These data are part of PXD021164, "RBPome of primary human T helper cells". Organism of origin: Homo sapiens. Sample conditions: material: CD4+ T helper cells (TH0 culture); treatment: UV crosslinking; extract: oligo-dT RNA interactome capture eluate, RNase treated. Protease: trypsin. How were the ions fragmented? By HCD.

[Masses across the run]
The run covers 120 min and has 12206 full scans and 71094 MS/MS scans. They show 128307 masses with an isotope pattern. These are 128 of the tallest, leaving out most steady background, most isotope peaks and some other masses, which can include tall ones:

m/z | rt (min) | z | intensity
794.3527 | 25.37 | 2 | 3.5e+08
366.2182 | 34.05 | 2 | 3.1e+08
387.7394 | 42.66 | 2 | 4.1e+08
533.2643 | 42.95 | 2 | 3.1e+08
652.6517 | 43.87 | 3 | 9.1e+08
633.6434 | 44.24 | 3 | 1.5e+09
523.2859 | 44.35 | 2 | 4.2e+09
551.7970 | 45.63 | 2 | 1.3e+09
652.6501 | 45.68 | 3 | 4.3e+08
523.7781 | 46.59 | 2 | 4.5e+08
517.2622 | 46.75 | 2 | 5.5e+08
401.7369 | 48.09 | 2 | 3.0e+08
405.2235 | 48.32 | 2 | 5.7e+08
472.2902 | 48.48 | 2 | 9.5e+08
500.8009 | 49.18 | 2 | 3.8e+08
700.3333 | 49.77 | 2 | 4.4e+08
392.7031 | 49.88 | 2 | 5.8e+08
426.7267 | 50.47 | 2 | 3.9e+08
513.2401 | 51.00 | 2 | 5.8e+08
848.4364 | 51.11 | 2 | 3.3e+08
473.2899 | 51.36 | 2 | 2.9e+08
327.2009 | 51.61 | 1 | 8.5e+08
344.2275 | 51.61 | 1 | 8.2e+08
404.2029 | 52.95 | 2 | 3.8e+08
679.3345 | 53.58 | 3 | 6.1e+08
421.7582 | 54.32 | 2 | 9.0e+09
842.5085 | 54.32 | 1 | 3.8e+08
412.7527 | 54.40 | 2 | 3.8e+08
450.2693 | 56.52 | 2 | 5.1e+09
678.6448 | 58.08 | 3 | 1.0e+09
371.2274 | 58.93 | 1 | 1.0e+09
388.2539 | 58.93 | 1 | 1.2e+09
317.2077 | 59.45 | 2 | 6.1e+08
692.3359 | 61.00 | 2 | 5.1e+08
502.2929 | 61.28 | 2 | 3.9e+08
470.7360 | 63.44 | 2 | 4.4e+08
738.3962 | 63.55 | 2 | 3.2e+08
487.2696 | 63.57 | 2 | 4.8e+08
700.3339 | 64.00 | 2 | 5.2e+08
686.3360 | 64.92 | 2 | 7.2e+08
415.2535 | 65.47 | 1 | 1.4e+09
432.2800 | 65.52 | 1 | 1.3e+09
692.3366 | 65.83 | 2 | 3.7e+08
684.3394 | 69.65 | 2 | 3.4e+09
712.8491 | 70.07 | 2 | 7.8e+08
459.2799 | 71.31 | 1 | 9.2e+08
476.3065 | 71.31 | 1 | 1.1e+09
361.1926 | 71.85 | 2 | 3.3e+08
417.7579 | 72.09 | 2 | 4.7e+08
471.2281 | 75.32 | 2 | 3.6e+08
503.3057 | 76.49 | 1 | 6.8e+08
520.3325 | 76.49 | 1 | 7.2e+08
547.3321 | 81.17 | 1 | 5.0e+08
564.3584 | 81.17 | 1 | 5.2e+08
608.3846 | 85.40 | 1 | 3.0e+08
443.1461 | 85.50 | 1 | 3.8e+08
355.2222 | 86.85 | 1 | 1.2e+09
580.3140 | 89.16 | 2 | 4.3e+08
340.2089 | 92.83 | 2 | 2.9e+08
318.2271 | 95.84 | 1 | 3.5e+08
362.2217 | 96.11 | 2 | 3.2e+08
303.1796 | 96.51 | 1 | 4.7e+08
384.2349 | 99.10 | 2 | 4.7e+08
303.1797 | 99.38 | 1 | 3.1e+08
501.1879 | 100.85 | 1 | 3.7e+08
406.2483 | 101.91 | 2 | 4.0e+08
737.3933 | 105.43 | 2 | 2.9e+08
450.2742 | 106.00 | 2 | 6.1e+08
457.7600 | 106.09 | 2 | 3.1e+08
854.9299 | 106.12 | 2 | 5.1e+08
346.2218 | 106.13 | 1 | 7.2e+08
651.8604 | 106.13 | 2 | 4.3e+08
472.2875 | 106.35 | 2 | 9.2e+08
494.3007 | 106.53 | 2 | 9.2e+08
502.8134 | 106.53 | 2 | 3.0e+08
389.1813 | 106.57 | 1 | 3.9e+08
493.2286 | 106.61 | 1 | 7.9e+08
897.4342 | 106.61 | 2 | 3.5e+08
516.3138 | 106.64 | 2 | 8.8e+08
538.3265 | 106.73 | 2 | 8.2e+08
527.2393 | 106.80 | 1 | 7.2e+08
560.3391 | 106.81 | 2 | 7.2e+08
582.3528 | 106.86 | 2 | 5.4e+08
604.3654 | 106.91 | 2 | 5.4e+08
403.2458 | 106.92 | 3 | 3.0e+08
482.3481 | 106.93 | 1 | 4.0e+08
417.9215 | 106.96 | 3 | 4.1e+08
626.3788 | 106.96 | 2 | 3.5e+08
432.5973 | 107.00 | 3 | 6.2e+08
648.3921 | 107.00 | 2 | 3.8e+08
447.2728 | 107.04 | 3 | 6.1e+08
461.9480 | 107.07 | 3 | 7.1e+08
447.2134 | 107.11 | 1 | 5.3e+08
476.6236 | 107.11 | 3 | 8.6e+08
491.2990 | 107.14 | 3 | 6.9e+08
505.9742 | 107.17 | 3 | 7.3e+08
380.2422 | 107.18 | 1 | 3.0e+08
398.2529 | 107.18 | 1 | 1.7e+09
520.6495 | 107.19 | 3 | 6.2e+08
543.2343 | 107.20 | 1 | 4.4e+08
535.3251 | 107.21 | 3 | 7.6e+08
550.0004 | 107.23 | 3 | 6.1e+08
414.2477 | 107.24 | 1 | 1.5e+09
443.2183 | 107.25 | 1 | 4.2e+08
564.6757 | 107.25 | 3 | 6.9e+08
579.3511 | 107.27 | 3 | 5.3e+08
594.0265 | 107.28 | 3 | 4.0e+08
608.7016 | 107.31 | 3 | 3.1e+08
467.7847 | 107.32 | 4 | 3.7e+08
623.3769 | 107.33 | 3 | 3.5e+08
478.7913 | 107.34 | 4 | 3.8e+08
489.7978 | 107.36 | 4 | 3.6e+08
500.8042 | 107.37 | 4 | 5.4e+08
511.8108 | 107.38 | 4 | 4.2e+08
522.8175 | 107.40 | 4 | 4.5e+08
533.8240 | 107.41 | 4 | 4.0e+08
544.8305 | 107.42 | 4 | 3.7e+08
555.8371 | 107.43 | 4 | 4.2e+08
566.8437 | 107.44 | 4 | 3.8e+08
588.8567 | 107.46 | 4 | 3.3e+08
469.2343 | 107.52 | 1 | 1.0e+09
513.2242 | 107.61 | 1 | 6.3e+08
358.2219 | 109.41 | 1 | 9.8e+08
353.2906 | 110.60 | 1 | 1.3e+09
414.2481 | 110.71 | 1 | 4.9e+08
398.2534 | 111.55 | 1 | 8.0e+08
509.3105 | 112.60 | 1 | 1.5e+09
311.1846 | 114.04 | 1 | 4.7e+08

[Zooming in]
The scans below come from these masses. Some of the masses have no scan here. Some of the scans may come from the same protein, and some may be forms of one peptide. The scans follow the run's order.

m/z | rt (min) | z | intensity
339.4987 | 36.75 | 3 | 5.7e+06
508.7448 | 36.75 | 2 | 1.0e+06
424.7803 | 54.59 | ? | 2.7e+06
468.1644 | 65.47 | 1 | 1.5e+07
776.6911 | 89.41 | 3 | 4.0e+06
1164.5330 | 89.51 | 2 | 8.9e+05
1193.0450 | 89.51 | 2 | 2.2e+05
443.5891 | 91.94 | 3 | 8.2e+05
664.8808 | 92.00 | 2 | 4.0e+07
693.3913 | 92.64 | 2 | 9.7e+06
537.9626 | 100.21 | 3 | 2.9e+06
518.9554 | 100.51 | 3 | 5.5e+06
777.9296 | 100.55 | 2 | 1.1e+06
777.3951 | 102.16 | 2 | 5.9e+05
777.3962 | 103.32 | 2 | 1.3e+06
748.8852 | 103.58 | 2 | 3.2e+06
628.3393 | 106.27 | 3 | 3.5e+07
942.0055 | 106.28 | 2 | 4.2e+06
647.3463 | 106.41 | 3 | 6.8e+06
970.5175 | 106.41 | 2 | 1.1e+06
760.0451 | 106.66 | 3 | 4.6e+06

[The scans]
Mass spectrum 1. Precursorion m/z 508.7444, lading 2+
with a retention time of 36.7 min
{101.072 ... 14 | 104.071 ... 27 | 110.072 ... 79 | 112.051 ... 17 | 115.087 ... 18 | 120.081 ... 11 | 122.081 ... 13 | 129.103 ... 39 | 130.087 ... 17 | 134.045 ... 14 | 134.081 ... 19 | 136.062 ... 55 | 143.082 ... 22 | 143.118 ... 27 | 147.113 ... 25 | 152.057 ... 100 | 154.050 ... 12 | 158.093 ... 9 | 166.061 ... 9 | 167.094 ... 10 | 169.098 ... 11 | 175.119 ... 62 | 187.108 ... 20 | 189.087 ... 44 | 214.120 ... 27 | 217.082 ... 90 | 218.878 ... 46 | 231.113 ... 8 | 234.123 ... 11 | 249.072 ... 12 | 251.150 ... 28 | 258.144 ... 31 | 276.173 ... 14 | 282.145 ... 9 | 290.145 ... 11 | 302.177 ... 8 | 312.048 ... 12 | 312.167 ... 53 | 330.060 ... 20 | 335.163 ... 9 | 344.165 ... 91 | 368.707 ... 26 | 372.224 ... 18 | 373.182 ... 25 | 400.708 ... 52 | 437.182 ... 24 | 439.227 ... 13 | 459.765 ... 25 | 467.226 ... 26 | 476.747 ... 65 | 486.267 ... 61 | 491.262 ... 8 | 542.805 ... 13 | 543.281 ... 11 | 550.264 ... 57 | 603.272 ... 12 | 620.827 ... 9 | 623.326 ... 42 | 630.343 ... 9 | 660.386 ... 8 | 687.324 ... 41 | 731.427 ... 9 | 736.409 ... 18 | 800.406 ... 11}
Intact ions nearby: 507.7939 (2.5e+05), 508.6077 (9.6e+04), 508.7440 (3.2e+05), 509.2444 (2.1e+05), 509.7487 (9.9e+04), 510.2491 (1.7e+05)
Rank 1: SELHLM(ox)DR
Reliability: confident, 99%
From: Leucine-rich PPR motif-containing protein, mitochondrial (LRPPRC, P42704)
Peak labels: 344.165 = y5++ | 217.082 = b2+ | 110.072 = imm(H) | 476.747 = parent-CH4SO++ | 175.119 = y1+ | 486.267 = y4-CH4SO+ | 550.264 = y4+ | 312.167 = y5-CH4SO++ | 400.708 = y6++ | 189.087 = a2+ | 623.326 = y5-CH4SO+ | 687.324 = y5+ | 368.707 = y6-CH4SO++ | 467.226 = b4+ | 373.182 = y3-CH4SO+ | 437.182 = y3+ | 736.409 = y6-CH4SO+ | 439.227 = a4+ | 800.406 = y6+ | 290.145 = y2+ | 335.163 = y5-H2O++ | 158.093 = y1-NH3+

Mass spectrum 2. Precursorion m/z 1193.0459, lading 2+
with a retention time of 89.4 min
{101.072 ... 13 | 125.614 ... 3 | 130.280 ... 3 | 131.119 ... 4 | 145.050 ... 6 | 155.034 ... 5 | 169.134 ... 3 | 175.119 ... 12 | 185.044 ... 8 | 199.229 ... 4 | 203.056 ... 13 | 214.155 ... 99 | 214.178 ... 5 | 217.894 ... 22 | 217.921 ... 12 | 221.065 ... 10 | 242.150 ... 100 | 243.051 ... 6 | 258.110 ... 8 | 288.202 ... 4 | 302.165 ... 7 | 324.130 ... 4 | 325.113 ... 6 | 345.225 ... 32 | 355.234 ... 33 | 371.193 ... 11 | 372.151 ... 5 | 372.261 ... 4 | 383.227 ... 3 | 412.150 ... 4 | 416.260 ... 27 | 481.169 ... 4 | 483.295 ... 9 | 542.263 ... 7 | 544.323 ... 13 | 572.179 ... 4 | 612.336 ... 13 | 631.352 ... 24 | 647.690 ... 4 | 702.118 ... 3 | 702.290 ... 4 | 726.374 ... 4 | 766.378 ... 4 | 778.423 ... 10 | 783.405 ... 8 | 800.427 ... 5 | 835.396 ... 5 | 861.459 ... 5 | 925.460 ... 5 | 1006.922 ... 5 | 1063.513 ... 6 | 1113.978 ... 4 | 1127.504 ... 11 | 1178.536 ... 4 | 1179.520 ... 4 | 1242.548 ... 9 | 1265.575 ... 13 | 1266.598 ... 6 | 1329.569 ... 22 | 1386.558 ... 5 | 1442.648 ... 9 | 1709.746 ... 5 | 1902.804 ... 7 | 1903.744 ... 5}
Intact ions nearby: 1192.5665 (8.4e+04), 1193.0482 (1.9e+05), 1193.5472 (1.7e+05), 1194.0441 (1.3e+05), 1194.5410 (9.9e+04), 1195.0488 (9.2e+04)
Rank 1: (cam)-AILQENGC(cam)LSDSDM(ox)FSQAGLR
Reliability: likely, 75%
From: Leucine-rich PPR motif-containing protein, mitochondrial (LRPPRC, P42704), if the peptide is right
Peak labels: 242.150 = b2+ | 214.155 = a2+ | 355.234 = b3+ | 345.225 = y3+ | 416.260 = y4+ | 631.352 = y6+ | 1329.569 = y12+ | 101.072 = a1+ | 544.323 = y5+ | 1265.575 = y12-CH4SO+ | 612.336 = b5+ | 175.119 = y1+ | 1127.504 = y10+ | 371.193 = internal LQE | 778.423 = y7+ | 1442.648 = y13+ | 1242.548 = y11+ | 483.295 = b4+ | 258.110 = internal QE | 783.405 = b7+ | 1902.804 = y17+ | 1063.513 = y10-CH4SO+ | 861.459 = y8-CH4SO+ | 925.460 = y8+ | 1006.922 = y18-H2O++ | 1709.746 = y16-CH4SO+ | 372.151 = internal QEN | 1178.536 = y11-CH4SO+ | 726.374 = b6+ | 288.202 = y2+ | 766.378 = b7-NH3+

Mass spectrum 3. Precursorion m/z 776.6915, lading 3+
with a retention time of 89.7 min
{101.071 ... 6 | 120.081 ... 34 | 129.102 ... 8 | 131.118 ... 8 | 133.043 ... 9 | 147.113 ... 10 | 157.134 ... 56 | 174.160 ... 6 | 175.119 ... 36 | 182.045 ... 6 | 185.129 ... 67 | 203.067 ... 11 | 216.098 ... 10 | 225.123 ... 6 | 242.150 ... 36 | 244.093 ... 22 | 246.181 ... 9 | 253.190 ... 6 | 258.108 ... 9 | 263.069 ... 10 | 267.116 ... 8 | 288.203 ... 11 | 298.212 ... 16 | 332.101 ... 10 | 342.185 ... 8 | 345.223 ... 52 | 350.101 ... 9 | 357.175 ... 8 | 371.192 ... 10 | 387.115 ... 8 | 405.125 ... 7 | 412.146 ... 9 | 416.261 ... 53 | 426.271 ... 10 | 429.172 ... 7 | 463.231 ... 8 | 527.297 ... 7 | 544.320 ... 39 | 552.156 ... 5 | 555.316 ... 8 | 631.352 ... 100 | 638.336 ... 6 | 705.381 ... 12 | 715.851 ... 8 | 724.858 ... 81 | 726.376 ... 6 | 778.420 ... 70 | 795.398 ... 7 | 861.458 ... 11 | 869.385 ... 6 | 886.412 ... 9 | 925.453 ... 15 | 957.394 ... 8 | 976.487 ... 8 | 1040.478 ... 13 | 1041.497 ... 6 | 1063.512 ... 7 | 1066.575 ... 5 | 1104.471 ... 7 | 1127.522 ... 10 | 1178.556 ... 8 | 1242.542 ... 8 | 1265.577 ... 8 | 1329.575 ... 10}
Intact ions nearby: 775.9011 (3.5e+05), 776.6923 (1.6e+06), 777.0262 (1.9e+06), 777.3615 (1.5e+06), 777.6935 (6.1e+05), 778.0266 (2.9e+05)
Rank 1: AILQENGC(cam)LSDSDM(ox)FSQAGLR
Reliability: confident, 99%
From: Leucine-rich PPR motif-containing protein, mitochondrial (LRPPRC, P42704)
Peak labels: 631.352 = y6+ | 778.420 = y7+ | 185.129 = b2+ | 157.134 = a2+ | 416.261 = y4+ | 345.223 = y3+ | 544.320 = y5+ | 175.119 = y1+ | 242.150 = internal LQ | 120.081 = imm(F) | 244.093 = internal EN | 298.212 = b3+ | 925.453 = y8+ | 1040.478 = y9+ | 861.458 = y8-CH4SO+ | 288.203 = y2+ | 203.067 = internal SD | 1329.575 = y12+ | 332.101 = internal NGC(cam) | 1127.522 = y10+ | 263.069 = internal DM(ox) | 216.098 = internal SQ | 371.192 = internal LQE | 426.271 = b4+ | 350.101 = internal SDM(ox) | 133.043 = imm(C(cam)) | 258.108 = internal QE | 886.412 = b8+ | 976.487 = y9-CH4SO+ | 1265.577 = y12-CH4SO+ | 463.231 = y8++ | 1242.542 = y11+ | 555.316 = b5+ | 1063.512 = y10-CH4SO+ | 527.297 = y5-NH3+ | 429.172 = internal QENG | 405.125 = internal SDSD | 101.071 = imm(Q) | 869.385 = b8-NH3+ | 726.376 = b7+

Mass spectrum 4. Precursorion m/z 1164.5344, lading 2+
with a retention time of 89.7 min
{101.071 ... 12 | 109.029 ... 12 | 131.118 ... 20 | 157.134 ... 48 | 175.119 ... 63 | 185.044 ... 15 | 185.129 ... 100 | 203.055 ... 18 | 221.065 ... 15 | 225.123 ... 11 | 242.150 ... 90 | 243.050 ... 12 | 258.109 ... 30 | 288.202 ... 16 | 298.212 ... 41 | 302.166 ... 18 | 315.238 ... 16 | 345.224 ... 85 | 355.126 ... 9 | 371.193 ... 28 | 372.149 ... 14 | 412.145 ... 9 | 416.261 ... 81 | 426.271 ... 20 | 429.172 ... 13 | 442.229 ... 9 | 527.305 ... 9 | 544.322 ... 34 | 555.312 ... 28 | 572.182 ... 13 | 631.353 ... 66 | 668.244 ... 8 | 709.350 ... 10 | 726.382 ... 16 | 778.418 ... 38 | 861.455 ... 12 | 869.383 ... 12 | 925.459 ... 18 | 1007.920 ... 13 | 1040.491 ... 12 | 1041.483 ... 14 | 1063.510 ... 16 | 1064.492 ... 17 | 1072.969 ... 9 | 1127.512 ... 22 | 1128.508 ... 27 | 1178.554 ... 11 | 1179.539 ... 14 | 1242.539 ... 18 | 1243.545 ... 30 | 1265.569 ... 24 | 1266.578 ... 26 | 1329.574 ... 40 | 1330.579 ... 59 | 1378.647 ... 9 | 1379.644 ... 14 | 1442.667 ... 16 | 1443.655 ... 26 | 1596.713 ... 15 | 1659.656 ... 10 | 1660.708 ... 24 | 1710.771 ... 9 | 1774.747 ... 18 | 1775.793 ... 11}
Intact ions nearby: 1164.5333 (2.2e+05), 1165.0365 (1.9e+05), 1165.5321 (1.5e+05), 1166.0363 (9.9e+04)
The same neutral mass as scan 3, at another charge and at about the same time. Recurring here: scan 3's y5+, y6+, y7+, y8+, y9+, y10+, y11+ and y12+.
Rank 1: AILQENGC(cam)LSDSDM(ox)FSQAGLR
Reliability: confident, 99%
From: Leucine-rich PPR motif-containing protein, mitochondrial (LRPPRC, P42704)
Peak labels: 185.129 = b2+ | 242.150 = internal LQ | 345.224 = y3+ | 416.261 = y4+ | 631.353 = y6+ | 175.119 = y1+ | 1330.579 = y12+ iso1 | 157.134 = a2+ | 298.212 = b3+ | 1329.574 = y12+ | 778.418 = y7+ | 544.322 = y5+ | 258.109 = internal QE | 555.312 = b5+ | 371.193 = internal LQE | 1128.508 = y10+ iso1 | 1266.578 = y12-CH4SO+ iso1 | 1265.569 = y12-CH4SO+ | 1127.512 = y10+ | 426.271 = b4+ | 925.459 = y8+ | 1242.539 = y11+ | 726.382 = b7+ | 288.202 = y2+ | 1442.667 = y13+ | 1063.510 = y10-CH4SO+ | 372.149 = internal QEN | 429.172 = internal QENG | 101.071 = imm(Q) | 861.455 = y8-CH4SO+ | 1040.491 = y9+ | 869.383 = b8-NH3+ | 709.350 = b7-NH3+

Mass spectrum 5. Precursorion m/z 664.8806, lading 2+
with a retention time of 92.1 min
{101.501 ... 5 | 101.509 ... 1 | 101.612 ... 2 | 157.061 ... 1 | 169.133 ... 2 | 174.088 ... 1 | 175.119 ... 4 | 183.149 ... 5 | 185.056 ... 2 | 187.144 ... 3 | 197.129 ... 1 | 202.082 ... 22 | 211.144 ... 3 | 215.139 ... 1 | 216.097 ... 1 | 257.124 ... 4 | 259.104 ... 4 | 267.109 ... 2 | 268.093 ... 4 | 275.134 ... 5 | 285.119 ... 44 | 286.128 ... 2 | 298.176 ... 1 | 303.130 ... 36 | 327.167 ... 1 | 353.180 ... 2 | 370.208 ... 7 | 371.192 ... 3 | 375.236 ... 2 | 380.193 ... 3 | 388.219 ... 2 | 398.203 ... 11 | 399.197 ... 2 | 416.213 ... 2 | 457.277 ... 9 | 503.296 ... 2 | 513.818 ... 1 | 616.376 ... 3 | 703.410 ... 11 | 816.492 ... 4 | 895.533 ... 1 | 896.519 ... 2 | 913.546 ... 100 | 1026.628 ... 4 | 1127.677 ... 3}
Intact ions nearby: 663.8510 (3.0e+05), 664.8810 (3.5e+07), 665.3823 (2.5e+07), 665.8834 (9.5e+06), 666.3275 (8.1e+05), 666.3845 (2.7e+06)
Rank 1: SNTLPISLQSIR
Reliability: confident, 99%
From: Leucine-rich PPR motif-containing protein, mitochondrial (LRPPRC, P42704)
Peak labels: 913.546 = y8+ | 285.119 = b3-H2O+ | 303.130 = b3+ | 202.082 = b2+ | 703.410 = y6+ | 398.203 = b4-H2O+ | 457.277 = y8++ | 183.149 = internal LP-CO | 275.134 = a3+ | 1026.628 = y9+ | 816.492 = y7+ | 175.119 = y1+ | 1127.677 = y10+ | 211.144 = internal LP | 187.144 = internal TL-CO | 616.376 = y5+ | 896.519 = y8-NH3+ | 375.236 = y3+ | 503.296 = y4+ | 416.213 = b4+ | 388.219 = a4+ | 185.056 = b2-NH3+ | 215.139 = internal TL | 197.129 = internal TL-H2O | 895.533 = y8-H2O+ | 216.097 = internal NT | 513.818 = y9++ | 298.176 = internal PIS | 174.088 = a2+

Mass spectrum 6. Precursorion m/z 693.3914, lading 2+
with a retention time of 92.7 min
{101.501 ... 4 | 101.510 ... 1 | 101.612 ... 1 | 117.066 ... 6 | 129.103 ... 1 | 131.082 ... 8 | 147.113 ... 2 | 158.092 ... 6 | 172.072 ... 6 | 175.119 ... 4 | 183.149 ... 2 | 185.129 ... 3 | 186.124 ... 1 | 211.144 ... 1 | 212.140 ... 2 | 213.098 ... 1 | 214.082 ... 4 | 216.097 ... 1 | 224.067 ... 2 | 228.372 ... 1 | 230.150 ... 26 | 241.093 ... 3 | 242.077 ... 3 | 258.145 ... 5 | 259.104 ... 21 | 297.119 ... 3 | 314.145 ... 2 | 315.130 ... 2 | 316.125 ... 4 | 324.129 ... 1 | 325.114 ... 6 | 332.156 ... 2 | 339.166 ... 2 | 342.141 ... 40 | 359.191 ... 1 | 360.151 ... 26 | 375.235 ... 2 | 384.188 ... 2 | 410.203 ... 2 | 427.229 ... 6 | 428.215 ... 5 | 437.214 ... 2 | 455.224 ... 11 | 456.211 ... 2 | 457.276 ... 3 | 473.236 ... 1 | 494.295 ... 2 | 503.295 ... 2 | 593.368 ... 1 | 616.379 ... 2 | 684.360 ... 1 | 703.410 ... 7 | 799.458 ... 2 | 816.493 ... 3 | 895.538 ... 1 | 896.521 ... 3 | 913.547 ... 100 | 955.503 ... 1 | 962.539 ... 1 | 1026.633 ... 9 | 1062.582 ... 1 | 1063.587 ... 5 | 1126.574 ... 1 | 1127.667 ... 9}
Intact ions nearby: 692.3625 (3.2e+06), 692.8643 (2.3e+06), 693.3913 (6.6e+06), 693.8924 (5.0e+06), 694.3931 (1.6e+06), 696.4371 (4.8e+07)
Compared with scan 5, the neutral mass is about 57.02 Da heavier. Recurring here: that scan's y3+, y4+, y5+, y6+, y7+, y8+, y8++ and y9+. Shifted by that mass: scan 5's b2+ to 259.104, b3+ to 360.151, b4+ to 473.236.
Rank 1: (cam)-SNTLPISLQSIR
Reliability: likely, 70%
From: Leucine-rich PPR motif-containing protein, mitochondrial (LRPPRC, P42704), if the peptide is right
Peak labels: 913.547 = y8+ | 342.141 = b3-H2O+ | 360.151 = b3+ | 259.104 = b2+ | 455.224 = b4-H2O+ | 1026.633 = y9+ | 703.410 = y6+ | 117.066 = a1+ | 158.092 = y1-NH3+ | 175.119 = y1+ | 457.276 = y8++ | 242.077 = b2-NH3+ | 241.093 = b2-H2O+ | 816.493 = y7+ | 896.521 = y8-NH3+ | 616.379 = y5+ | 503.295 = y4+ | 375.235 = y3+ | 456.211 = b4-NH3+ | 332.156 = a3+ | 183.149 = internal LP-CO | 895.538 = y8-H2O+ | 211.144 = internal LP | 473.236 = b4+ | 216.097 = internal NT

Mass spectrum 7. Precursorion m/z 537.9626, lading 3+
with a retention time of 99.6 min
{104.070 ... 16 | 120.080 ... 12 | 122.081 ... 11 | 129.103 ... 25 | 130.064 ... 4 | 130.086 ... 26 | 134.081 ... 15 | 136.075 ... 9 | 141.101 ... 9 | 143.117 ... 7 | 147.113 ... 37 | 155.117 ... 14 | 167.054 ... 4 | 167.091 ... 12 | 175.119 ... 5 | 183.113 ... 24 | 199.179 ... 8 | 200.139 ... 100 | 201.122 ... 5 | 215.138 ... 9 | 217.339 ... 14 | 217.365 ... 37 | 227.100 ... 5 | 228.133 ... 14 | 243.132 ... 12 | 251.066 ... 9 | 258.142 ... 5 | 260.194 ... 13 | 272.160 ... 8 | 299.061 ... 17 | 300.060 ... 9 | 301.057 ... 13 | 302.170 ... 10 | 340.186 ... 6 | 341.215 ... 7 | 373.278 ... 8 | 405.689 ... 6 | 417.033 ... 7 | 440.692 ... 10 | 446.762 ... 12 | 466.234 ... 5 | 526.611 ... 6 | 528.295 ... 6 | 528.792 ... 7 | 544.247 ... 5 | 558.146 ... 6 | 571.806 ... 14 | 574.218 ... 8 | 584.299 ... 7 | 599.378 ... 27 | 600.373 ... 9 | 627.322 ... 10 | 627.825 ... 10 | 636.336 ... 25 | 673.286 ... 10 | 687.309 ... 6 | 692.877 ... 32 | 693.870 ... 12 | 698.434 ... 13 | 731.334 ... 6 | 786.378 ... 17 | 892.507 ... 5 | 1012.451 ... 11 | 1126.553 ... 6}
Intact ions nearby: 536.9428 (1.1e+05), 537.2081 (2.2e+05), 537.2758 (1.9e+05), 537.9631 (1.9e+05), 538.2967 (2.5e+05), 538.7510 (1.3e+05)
Rank 1: NLLESYH(cam)VPELIK
Reliability: probable, 90%
From: Leucine-rich PPR motif-containing protein, mitochondrial (LRPPRC, P42704)
Peak labels: 200.139 = a2+ | 147.113 = y1+ | 692.877 = y11++ | 599.378 = y5+ | 130.086 = y1-NH3+ | 636.336 = y10++ | 129.103 = y1-H2O+ | 571.806 = y9++ | 228.133 = b2+ | 260.194 = y2+ | 698.434 = y6+ | 446.762 = y7++ | 243.132 = internal LE | 627.825 = y10-NH3++ | 627.322 = y10-H2O++ | 215.138 = internal LE-CO | 136.075 = imm(Y) | 373.278 = y3+ | 574.218 = internal ESYH(cam) | 341.215 = b3+ | 528.792 = y8++ iso1 | 340.186 = internal PEL | 528.295 = y8++ | 892.507 = y7+ | 227.100 = internal PE | 544.247 = internal SYH(cam)V

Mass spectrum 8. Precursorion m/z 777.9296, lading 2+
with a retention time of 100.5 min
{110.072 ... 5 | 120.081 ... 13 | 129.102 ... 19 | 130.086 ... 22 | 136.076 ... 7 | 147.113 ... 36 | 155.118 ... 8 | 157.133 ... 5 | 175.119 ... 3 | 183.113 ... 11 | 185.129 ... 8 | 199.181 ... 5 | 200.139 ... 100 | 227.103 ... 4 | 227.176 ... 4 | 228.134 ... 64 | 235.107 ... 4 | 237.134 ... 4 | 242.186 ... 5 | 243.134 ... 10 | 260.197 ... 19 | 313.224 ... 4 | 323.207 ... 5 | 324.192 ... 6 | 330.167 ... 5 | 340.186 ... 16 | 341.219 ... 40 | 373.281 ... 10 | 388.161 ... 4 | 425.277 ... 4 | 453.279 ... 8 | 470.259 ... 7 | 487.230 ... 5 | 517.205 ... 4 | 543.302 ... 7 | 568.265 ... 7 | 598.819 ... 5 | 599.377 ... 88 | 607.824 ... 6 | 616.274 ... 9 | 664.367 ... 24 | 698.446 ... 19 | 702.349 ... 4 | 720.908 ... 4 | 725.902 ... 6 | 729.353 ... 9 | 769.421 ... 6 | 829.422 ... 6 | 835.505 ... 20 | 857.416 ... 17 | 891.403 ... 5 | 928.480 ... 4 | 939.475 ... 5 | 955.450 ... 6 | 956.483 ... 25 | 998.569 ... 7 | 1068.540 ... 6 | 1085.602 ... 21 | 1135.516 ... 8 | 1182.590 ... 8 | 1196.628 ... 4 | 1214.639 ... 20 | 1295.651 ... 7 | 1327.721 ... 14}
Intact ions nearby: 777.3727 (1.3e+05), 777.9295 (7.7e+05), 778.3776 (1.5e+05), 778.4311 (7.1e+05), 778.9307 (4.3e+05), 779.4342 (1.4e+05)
Against scan 7, the neutral mass is about 57.02 Da lighter. Recurring here: scan 7's b2+, b3+, y1+, y2+, y3+, y5+ and y6+. Moved by the same mass, divided by the ion's charge: scan 7's y7+ to 835.505, y9++ to 543.302, y10++ to 607.824, y11++ to 664.367.
Rank 1: NLLESYHVPELIK
Reliability: confident, 99%
From: Leucine-rich PPR motif-containing protein, mitochondrial (LRPPRC, P42704)
Peak labels: 200.139 = a2+ | 599.377 = y5+ | 228.134 = b2+ | 341.219 = b3+ | 147.113 = y1+ | 956.483 = b8+ | 664.367 = y11++ | 130.086 = y1-NH3+ | 1085.602 = y9+ | 835.505 = y7+ | 1214.639 = y10+ | 129.102 = y1-H2O+ | 698.446 = y6+ | 260.197 = y2+ | 857.416 = b7+ | 340.186 = internal PEL | 1327.721 = y11+ | 373.281 = y3+ | 243.134 = internal LE | 1182.590 = b10+ | 998.569 = y8+ | 136.076 = imm(Y) | 543.302 = y9++ | 470.259 = b4+ | 324.192 = b3-NH3+ | 607.824 = y10++ | 769.421 = parent-NH3++ | 829.422 = a7+ | 598.819 = y10-H2O++ | 110.072 = imm(H) | 330.167 = internal LES | 242.186 = y2-H2O+ | 487.230 = internal SYHV | 199.181 = internal LL-CO | 323.207 = b3-H2O+ | 388.161 = internal SYH | 720.908 = y12++ | 1196.628 = y10-H2O+ | 517.205 = internal ESYH | 702.349 = b6-H2O+ | 313.224 = a3+ | 227.176 = internal LL | 237.134 = internal HV | 227.103 = internal PE

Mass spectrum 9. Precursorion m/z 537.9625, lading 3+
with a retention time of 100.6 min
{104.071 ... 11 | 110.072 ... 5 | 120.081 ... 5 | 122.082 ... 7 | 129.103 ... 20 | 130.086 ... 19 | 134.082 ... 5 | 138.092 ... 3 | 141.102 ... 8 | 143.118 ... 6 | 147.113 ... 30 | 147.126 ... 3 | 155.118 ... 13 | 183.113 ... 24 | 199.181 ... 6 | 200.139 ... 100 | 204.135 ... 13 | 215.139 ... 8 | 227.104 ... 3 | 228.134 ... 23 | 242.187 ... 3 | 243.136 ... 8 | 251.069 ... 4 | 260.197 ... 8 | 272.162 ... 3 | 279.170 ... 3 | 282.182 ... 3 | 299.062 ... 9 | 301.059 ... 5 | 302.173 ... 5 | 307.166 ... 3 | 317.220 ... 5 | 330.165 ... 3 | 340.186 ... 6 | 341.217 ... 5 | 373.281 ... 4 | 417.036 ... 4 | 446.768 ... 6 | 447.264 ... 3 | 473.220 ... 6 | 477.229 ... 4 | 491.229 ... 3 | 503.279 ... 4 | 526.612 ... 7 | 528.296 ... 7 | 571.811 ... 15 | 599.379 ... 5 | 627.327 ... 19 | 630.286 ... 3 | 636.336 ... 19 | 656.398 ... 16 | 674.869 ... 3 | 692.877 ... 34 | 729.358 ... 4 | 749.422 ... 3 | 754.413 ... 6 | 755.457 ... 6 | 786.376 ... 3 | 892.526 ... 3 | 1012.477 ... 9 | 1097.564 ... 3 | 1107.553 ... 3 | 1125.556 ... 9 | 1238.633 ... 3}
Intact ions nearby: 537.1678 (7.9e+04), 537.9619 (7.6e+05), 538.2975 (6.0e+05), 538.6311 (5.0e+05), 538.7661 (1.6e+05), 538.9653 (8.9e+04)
The same precursor as scan 7. A modification may sit on another residue here, which would move the fragments between the two sites. The peaks in common include that scan's y2+, y3+, y7+, y7++, y8++, y9++, y10++ and y11++.
Rank 1: NLLESYHVPE(cam)LIK
Reliability: likely, 70%
From: Leucine-rich PPR motif-containing protein, mitochondrial (LRPPRC, P42704), if the peptide is right
Peak labels: 200.139 = a2+ | 692.877 = y11++ | 147.113 = y1+ | 228.134 = b2+ | 129.103 = y1-H2O+ | 627.327 = y10-H2O++ | 130.086 = y1-NH3+ | 636.336 = y10++ | 656.398 = y5+ | 571.811 = y9++ | 260.197 = y2+ | 243.136 = internal LE | 215.139 = internal LE-CO | 528.296 = y8++ | 755.457 = y6+ | 446.768 = y7++ | 341.217 = b3+ | 110.072 = imm(H) | 373.281 = y3+ | 242.187 = y2-H2O+ | 892.526 = y7+ | 749.422 = y12++ | 330.165 = internal LES

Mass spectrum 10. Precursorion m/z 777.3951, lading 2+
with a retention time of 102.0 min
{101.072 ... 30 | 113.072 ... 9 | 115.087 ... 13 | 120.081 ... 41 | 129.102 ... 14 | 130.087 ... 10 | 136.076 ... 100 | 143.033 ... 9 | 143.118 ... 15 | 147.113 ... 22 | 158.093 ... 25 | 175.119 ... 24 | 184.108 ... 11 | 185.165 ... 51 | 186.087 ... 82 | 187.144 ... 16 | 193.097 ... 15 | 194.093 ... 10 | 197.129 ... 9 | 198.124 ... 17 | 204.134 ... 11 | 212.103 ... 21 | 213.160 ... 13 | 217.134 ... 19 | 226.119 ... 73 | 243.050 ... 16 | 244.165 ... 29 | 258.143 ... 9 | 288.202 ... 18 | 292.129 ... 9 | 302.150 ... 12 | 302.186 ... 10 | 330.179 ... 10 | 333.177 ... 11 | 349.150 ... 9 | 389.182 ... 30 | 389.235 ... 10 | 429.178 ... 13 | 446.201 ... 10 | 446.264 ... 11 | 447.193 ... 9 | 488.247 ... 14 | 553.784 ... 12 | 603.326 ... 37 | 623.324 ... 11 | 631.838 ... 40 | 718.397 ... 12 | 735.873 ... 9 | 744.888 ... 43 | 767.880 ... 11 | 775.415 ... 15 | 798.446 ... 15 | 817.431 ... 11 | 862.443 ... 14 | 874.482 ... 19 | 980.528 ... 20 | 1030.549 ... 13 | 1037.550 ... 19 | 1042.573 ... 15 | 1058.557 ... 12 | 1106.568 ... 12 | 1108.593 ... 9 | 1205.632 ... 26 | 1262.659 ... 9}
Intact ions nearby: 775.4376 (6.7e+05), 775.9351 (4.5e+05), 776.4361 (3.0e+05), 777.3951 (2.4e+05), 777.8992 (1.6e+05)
Rank 1: (cam)-AGYPQYVSEILEK
Reliability: possible, 60%
Other candidates: AGYPQYVSEILE(cam)K (unlikely, 10%)
The site of the modification is ambiguous.
From: Leucine-rich PPR motif-containing protein, mitochondrial (LRPPRC, P42704), if the peptide is right
Peak labels for the leading candidate: 136.076 = imm(Y) | 186.087 = b2+ | 603.326 = y10++ | 101.072 = a1+ | 389.182 = internal YPQ | 1205.632 = y10+ | 158.093 = a2+ | 147.113 = y1+ | 980.528 = y8+ | 129.102 = y1-H2O+ | 488.247 = internal PQYV | 718.397 = y6+ | 130.087 = y1-NH3+ | 389.235 = y3+ | 446.201 = b4+ | 1108.593 = y9+ | 349.150 = b3+ | 258.143 = y2-H2O+

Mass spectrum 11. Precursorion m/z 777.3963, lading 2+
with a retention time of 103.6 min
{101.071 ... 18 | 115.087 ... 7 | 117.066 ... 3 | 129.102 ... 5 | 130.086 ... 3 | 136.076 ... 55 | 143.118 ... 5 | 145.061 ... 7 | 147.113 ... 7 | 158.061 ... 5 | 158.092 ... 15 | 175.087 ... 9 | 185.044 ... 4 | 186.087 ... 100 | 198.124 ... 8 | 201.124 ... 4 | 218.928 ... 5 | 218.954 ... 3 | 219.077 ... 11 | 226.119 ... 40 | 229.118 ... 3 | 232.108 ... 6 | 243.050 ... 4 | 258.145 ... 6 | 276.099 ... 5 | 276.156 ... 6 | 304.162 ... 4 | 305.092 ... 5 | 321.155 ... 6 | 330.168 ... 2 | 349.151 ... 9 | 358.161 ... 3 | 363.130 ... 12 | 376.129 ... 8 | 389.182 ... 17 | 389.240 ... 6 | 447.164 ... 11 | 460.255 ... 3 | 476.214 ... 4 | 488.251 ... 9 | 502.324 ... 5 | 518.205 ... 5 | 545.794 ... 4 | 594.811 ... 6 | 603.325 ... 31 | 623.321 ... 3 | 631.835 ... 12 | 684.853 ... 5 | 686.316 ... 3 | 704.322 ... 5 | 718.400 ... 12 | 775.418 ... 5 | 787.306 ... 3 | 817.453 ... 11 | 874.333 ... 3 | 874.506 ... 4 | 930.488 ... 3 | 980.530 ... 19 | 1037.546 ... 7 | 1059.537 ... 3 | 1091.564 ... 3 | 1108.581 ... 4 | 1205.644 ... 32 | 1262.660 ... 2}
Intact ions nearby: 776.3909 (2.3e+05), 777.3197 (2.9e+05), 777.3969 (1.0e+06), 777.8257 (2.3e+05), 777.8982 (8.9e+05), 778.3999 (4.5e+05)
Rank 1: (cam)-AGYPQYVSEILEK
Reliability: likely, 70%
From: Leucine-rich PPR motif-containing protein, mitochondrial (LRPPRC, P42704), if the peptide is right
Peak labels: 186.087 = b2+ | 136.076 = imm(Y) | 226.119 = internal PQ | 1205.644 = y10+ | 603.325 = y10++ | 980.530 = y8+ | 101.071 = a1+ | 389.182 = internal YPQ | 158.092 = a2+ | 718.400 = y6+ | 349.151 = b3+ | 488.251 = internal PQYV | 198.124 = internal PQ-CO | 147.113 = y1+ | 321.155 = a3+ | 594.811 = y10-NH3++ | 258.145 = y2-H2O+ | 389.240 = y3+ | 276.156 = y2+ | 704.322 = internal PQYVSE | 129.102 = y1-H2O+ | 502.324 = y4+ | 684.853 = y11++ | 1108.581 = y9+ | 545.794 = y9-H2O++ | 1091.564 = y9-NH3+ | 130.086 = y1-NH3+ | 330.168 = internal SEI

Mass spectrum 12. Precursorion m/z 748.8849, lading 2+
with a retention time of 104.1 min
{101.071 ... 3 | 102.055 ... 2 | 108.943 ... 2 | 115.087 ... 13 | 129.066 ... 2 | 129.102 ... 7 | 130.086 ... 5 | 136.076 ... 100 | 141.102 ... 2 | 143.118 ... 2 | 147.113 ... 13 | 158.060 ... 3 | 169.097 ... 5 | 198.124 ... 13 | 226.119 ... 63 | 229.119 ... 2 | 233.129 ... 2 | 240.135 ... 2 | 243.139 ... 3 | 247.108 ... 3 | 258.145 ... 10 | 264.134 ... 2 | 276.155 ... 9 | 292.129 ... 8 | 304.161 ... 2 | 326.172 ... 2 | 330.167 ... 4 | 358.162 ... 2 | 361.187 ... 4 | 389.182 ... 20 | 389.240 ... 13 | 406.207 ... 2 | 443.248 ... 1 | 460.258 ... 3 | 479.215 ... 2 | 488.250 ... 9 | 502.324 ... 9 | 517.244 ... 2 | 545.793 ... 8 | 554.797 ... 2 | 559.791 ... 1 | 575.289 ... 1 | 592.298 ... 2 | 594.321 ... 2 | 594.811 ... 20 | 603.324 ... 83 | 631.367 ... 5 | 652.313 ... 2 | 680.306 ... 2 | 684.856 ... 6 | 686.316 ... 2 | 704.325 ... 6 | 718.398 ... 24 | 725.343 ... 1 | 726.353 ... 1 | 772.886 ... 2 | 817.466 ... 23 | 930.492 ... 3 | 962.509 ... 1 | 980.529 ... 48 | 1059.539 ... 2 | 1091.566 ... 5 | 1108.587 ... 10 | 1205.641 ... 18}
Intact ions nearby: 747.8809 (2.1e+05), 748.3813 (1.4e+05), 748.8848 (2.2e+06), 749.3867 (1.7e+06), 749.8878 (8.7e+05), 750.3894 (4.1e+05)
Rank 1: AGYPQYVSEILEK
Reliability: confident, 99%
From: Leucine-rich PPR motif-containing protein, mitochondrial (LRPPRC, P42704)
Peak labels: 136.076 = imm(Y) | 603.324 = y10++ | 226.119 = internal PQ | 980.529 = y8+ | 718.398 = y6+ | 817.466 = y7+ | 594.811 = y10-NH3++ | 389.182 = b4+ | 1205.641 = y10+ | 147.113 = y1+ | 389.240 = y3+ | 198.124 = internal PQ-CO | 1108.587 = y9+ | 258.145 = y2-H2O+ | 502.324 = y4+ | 276.155 = y2+ | 488.250 = internal PQYV | 545.793 = y9-H2O++ | 292.129 = b3+ | 129.102 = y1-H2O+ | 684.856 = y11++ | 704.325 = internal PQYVSE | 1091.566 = y9-NH3+ | 130.086 = y1-NH3+ | 631.367 = y5+ | 330.167 = internal SEI | 361.187 = a4+ | 101.071 = a2+ | 652.313 = a6+ | 517.244 = b5+ | 479.215 = internal YVSE | 594.321 = y10-H2O++ | 264.134 = a3+ | 554.797 = y9++ | 680.306 = b6+ | 129.066 = b2+ | 102.055 = imm(E) | 443.248 = internal SEIL

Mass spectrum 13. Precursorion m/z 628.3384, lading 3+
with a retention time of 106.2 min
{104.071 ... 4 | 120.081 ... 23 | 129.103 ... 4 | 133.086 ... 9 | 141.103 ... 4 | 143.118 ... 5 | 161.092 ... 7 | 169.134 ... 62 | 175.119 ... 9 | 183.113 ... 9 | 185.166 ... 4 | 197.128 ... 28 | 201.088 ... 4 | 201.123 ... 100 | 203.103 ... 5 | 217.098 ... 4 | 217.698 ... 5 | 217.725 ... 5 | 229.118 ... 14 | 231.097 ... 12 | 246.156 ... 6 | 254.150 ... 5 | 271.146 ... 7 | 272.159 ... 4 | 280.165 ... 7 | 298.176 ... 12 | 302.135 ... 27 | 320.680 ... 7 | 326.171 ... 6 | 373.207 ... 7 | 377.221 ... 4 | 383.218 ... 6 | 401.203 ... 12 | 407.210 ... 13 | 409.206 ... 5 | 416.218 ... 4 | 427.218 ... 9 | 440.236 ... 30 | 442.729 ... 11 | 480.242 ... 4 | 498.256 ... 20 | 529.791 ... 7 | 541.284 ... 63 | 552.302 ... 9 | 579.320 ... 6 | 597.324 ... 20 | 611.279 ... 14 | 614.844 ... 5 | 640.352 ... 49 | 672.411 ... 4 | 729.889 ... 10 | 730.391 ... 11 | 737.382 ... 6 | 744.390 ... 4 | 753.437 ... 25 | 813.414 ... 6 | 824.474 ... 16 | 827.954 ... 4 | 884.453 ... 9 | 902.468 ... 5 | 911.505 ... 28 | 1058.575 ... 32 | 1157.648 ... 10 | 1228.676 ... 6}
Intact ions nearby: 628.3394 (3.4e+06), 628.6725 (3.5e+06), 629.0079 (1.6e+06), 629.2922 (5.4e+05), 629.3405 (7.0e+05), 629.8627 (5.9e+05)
Rank 1: DLPVTEAVFSALVTGHAR
Reliability: confident, 99%
From: Leucine-rich PPR motif-containing protein, mitochondrial (LRPPRC, P42704)
Peak labels: 201.123 = a2+ | 541.284 = y5+ | 169.134 = internal PV-CO | 640.352 = y6+ | 1058.575 = y10+ | 440.236 = y4+ | 197.128 = internal PV | 911.505 = y9+ | 302.135 = internal TEA | 753.437 = y7+ | 120.081 = imm(F) | 498.256 = internal PVTEA | 597.324 = internal PVTEAV | 824.474 = y8+ | 229.118 = b2+ | 298.176 = a3+ | 231.097 = internal TE | 401.203 = internal VTEA | 730.391 = y14++ iso1 | 729.889 = y14++ | 1157.648 = y11+ | 427.218 = internal PVTE | 552.302 = y16+++ | 175.119 = y1+ | 271.146 = y5++ | 529.791 = y10++ | 320.680 = y6++ | 1228.676 = y12+ | 383.218 = y3+ | 579.320 = y11++ | 246.156 = y2+ | 326.171 = b3+ | 203.103 = internal TE-CO | 614.844 = y12++ | 254.150 = internal SAL-H2O | 827.954 = y16++ | 272.159 = internal SAL | 201.088 = internal EA | 377.221 = y7++

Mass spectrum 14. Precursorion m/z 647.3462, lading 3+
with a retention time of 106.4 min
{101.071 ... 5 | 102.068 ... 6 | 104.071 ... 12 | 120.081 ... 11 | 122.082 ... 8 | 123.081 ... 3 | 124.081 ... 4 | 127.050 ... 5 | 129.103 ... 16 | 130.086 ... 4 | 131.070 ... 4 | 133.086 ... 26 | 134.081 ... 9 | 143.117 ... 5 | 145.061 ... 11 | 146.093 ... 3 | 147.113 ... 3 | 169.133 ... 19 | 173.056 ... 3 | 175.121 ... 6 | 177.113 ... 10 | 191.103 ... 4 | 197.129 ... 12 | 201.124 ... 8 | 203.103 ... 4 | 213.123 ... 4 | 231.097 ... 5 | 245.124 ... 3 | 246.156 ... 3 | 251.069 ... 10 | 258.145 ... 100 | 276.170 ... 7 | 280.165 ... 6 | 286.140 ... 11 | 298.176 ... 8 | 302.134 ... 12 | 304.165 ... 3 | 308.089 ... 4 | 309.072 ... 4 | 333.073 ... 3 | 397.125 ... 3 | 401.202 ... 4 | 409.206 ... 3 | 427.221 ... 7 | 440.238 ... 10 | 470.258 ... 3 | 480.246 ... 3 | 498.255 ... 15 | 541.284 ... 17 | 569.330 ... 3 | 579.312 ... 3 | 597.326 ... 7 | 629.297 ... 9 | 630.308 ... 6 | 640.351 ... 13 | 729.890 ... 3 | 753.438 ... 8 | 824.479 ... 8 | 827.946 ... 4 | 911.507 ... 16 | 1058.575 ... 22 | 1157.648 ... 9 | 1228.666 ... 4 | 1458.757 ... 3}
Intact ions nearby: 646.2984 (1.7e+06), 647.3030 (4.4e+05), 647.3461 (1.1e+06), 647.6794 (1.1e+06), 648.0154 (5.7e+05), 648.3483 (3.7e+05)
Relative to scan 13, the neutral mass is about 57.02 Da heavier. The peaks in common include that scan's y7+, y8+, y9+, y10+, y11+, y12+, y14++ and y16++. Shifted by that mass: that scan's b2+ to 286.140.
Rank 1: (cam)-DLPVTEAVFSALVTGHAR
Reliability: likely, 65%
Other candidates: D(cam)LPVTEAVFSALVTGHAR (unlikely, 20%)
The site of the modification is ambiguous.
From: Leucine-rich PPR motif-containing protein, mitochondrial (LRPPRC, P42704)
Peak labels for the leading candidate: 258.145 = a2+ | 1058.575 = y10+ | 169.133 = internal PV-CO | 541.284 = y5+ | 911.507 = y9+ | 498.255 = internal PVTEA | 640.351 = y6+ | 197.129 = internal PV | 302.134 = internal TEA | 286.140 = b2+ | 120.081 = imm(F) | 145.061 = a1+ | 440.238 = y4+ | 1157.648 = y11+ | 753.438 = y7+ | 824.479 = y8+ | 298.176 = internal PVT | 201.124 = internal VT | 427.221 = internal PVTE | 597.326 = internal PVTEAV | 175.121 = y1+ | 280.165 = internal PVT-H2O | 231.097 = internal TE | 203.103 = internal TE-CO | 827.946 = y16++ | 1228.666 = y12+ | 401.202 = internal VTEA | 246.156 = y2+ | 729.890 = y14++ | 173.056 = b1+ | 1458.757 = y14+

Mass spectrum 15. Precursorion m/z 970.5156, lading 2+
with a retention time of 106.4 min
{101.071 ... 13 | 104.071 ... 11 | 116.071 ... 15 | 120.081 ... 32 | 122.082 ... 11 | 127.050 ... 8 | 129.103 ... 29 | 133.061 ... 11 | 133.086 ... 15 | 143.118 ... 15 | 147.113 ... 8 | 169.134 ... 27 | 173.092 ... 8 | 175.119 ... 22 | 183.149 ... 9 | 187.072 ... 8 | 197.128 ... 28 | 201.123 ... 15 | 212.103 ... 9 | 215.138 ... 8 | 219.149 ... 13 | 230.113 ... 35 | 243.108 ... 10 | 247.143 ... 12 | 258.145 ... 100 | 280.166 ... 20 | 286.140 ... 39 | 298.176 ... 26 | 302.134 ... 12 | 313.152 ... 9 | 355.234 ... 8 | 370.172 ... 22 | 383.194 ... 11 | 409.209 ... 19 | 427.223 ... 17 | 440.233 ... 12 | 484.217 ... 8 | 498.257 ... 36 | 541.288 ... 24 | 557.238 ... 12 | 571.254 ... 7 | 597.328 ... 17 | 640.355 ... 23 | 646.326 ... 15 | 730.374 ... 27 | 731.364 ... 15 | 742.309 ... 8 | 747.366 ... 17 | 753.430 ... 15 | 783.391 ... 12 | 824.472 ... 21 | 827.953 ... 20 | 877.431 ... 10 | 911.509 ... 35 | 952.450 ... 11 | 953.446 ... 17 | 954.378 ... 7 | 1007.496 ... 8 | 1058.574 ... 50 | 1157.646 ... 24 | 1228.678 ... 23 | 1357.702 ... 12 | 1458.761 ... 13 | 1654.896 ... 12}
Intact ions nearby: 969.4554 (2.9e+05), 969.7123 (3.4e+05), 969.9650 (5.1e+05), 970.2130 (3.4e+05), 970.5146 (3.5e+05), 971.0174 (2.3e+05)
Compared with scan 13, the neutral mass is about 57.02 Da heavier. The peaks in common include scan 13's y6+, y7+, y8+, y9+, y10+, y11+, y12+ and y16++. Moved by the same mass: that scan's b2+ to 286.140, b3+ to 383.194.
Rank 1: (cam)-DLPVTEAVFSALVTGHAR
Reliability: possible, 60%
Other candidates: D(cam)LPVTEAVFSALVTGHAR (unlikely, 10%)
The site of the modification is ambiguous.
From: Leucine-rich PPR motif-containing protein, mitochondrial (LRPPRC, P42704), if the peptide is right
Peak labels for the leading candidate: 258.145 = a2+ | 1058.574 = y10+ | 286.140 = b2+ | 498.257 = internal PVTEA | 911.509 = y9+ | 120.081 = imm(F) | 197.128 = internal PV | 169.134 = internal PV-CO | 298.176 = internal PVT | 541.288 = y5+ | 1157.646 = y11+ | 640.355 = y6+ | 1228.678 = y12+ | 175.119 = y1+ | 824.472 = y8+ | 827.953 = y16++ | 280.166 = internal PVT-H2O | 427.223 = internal PVTE | 597.328 = internal PVTEAV | 753.430 = y7+ | 201.123 = internal VT | 219.149 = internal VF-CO | 1458.761 = y14+ | 440.233 = y4+ | 1654.896 = y16+ | 783.391 = b7+ | 247.143 = internal VF | 302.134 = internal TEA | 383.194 = b3+

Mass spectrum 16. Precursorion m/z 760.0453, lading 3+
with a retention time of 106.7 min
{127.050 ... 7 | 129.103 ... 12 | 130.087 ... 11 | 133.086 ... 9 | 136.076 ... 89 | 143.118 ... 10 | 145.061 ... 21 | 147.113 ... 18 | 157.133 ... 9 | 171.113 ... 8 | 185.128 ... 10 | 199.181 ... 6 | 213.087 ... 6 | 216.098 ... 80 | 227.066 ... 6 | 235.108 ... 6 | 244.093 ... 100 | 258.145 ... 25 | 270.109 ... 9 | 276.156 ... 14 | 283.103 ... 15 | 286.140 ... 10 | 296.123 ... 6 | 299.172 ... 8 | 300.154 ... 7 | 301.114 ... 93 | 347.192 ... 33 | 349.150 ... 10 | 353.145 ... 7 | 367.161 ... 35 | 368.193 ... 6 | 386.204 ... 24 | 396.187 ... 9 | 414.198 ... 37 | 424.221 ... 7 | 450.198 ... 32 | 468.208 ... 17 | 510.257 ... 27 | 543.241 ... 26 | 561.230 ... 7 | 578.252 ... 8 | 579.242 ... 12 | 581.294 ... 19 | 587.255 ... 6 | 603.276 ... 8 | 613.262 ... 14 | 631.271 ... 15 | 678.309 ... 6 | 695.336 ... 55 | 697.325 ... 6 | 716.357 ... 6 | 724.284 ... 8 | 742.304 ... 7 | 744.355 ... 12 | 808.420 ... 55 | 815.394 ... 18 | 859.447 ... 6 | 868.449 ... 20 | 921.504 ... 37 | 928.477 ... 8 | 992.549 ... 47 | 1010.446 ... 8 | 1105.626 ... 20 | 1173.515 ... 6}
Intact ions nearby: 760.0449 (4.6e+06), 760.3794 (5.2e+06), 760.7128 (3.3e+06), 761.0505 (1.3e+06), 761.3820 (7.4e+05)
Rank 1: (cam)-DAGIEPGPDTYLALLNAYAEK
Reliability: possible, 55%
Other candidates: D(cam)AGIEPGPDTYLALLNAYAEK (unlikely, 20%)
The site of the modification is ambiguous.
From: Leucine-rich PPR motif-containing protein, mitochondrial (LRPPRC, P42704), if the peptide is right
Peak labels for the leading candidate: 244.093 = b2+ | 301.114 = b3+ | 136.076 = imm(Y) | 216.098 = a2+ | 808.420 = y7+ | 695.336 = y6+ | 992.549 = y9+ | 921.504 = y8+ | 414.198 = b4+ | 367.161 = internal PGPD | 347.192 = y3+ | 510.257 = y4+ | 543.241 = b5+ | 258.145 = y2-H2O+ | 386.204 = a4+ | 145.061 = a1+ | 868.449 = y16++ | 1105.626 = y10+ | 581.294 = y5+ | 147.113 = y1+ | 468.208 = internal PGPDT | 631.271 = internal PGPDTY | 283.103 = b3-H2O+ | 276.156 = y2+ | 129.103 = y1-H2O+ | 130.087 = y1-NH3+ | 349.150 = internal NAY | 185.128 = internal LA | 143.118 = internal GI-CO | 157.133 = internal LA-CO | 270.109 = internal GPD | 396.187 = b4-H2O+ | 171.113 = internal GI | 299.172 = internal LNA | 1010.446 = b10+ | 300.154 = internal GIE | 213.087 = internal PD | 1173.515 = b11+ | 235.108 = internal AY | 678.309 = y6-NH3+ | 859.447 = y16-H2O++

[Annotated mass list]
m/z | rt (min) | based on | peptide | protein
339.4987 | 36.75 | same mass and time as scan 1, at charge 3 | SELHLM(ox)DR | LRPPRC
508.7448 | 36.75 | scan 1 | SELHLM(ox)DR | LRPPRC
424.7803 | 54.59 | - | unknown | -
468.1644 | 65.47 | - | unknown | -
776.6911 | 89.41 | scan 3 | AILQENGC(cam)LSDSDM(ox)FSQAGLR | LRPPRC
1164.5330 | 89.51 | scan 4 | AILQENGC(cam)LSDSDM(ox)FSQAGLR | LRPPRC
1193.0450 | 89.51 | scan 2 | (cam)-AILQENGC(cam)LSDSDM(ox)FSQAGLR (uncertain) | LRPPRC, if the peptide is right
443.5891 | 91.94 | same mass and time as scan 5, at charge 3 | SNTLPISLQSIR | LRPPRC
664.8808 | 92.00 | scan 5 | SNTLPISLQSIR | LRPPRC
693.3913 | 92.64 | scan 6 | (cam)-SNTLPISLQSIR (uncertain) | LRPPRC, if the peptide is right
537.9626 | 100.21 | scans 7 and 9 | NLLESYH(cam)VPELIK | LRPPRC
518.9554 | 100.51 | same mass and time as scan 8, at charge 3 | NLLESYHVPELIK | LRPPRC
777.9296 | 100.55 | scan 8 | NLLESYHVPELIK | LRPPRC
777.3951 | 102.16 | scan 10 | (cam)-AGYPQYVSEILEK (uncertain) | LRPPRC, if the peptide is right
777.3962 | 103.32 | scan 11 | (cam)-AGYPQYVSEILEK (uncertain) | LRPPRC, if the peptide is right
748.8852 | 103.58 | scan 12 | AGYPQYVSEILEK | LRPPRC
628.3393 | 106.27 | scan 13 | DLPVTEAVFSALVTGHAR | LRPPRC
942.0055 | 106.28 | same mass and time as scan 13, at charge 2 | DLPVTEAVFSALVTGHAR | LRPPRC
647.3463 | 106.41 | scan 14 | (cam)-DLPVTEAVFSALVTGHAR (site uncertain) | LRPPRC
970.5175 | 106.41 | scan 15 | (cam)-DLPVTEAVFSALVTGHAR (uncertain) | LRPPRC, if the peptide is right
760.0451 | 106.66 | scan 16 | (cam)-DAGIEPGPDTYLALLNAYAEK (uncertain) | LRPPRC, if the peptide is right

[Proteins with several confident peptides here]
- Scans 1, 3, 4, 5, 7, 8, 12, 13 and 14: 6 peptides of Leucine-rich PPR motif-containing protein, mitochondrial (LRPPRC, P42704). These scans cover residues 227-244, 296-303, 315-327, 493-513, 530-541 and 628-640 of its 1394 residues. Scans 2, 6, 9, 10, 11, 15 and 16 may belong here too.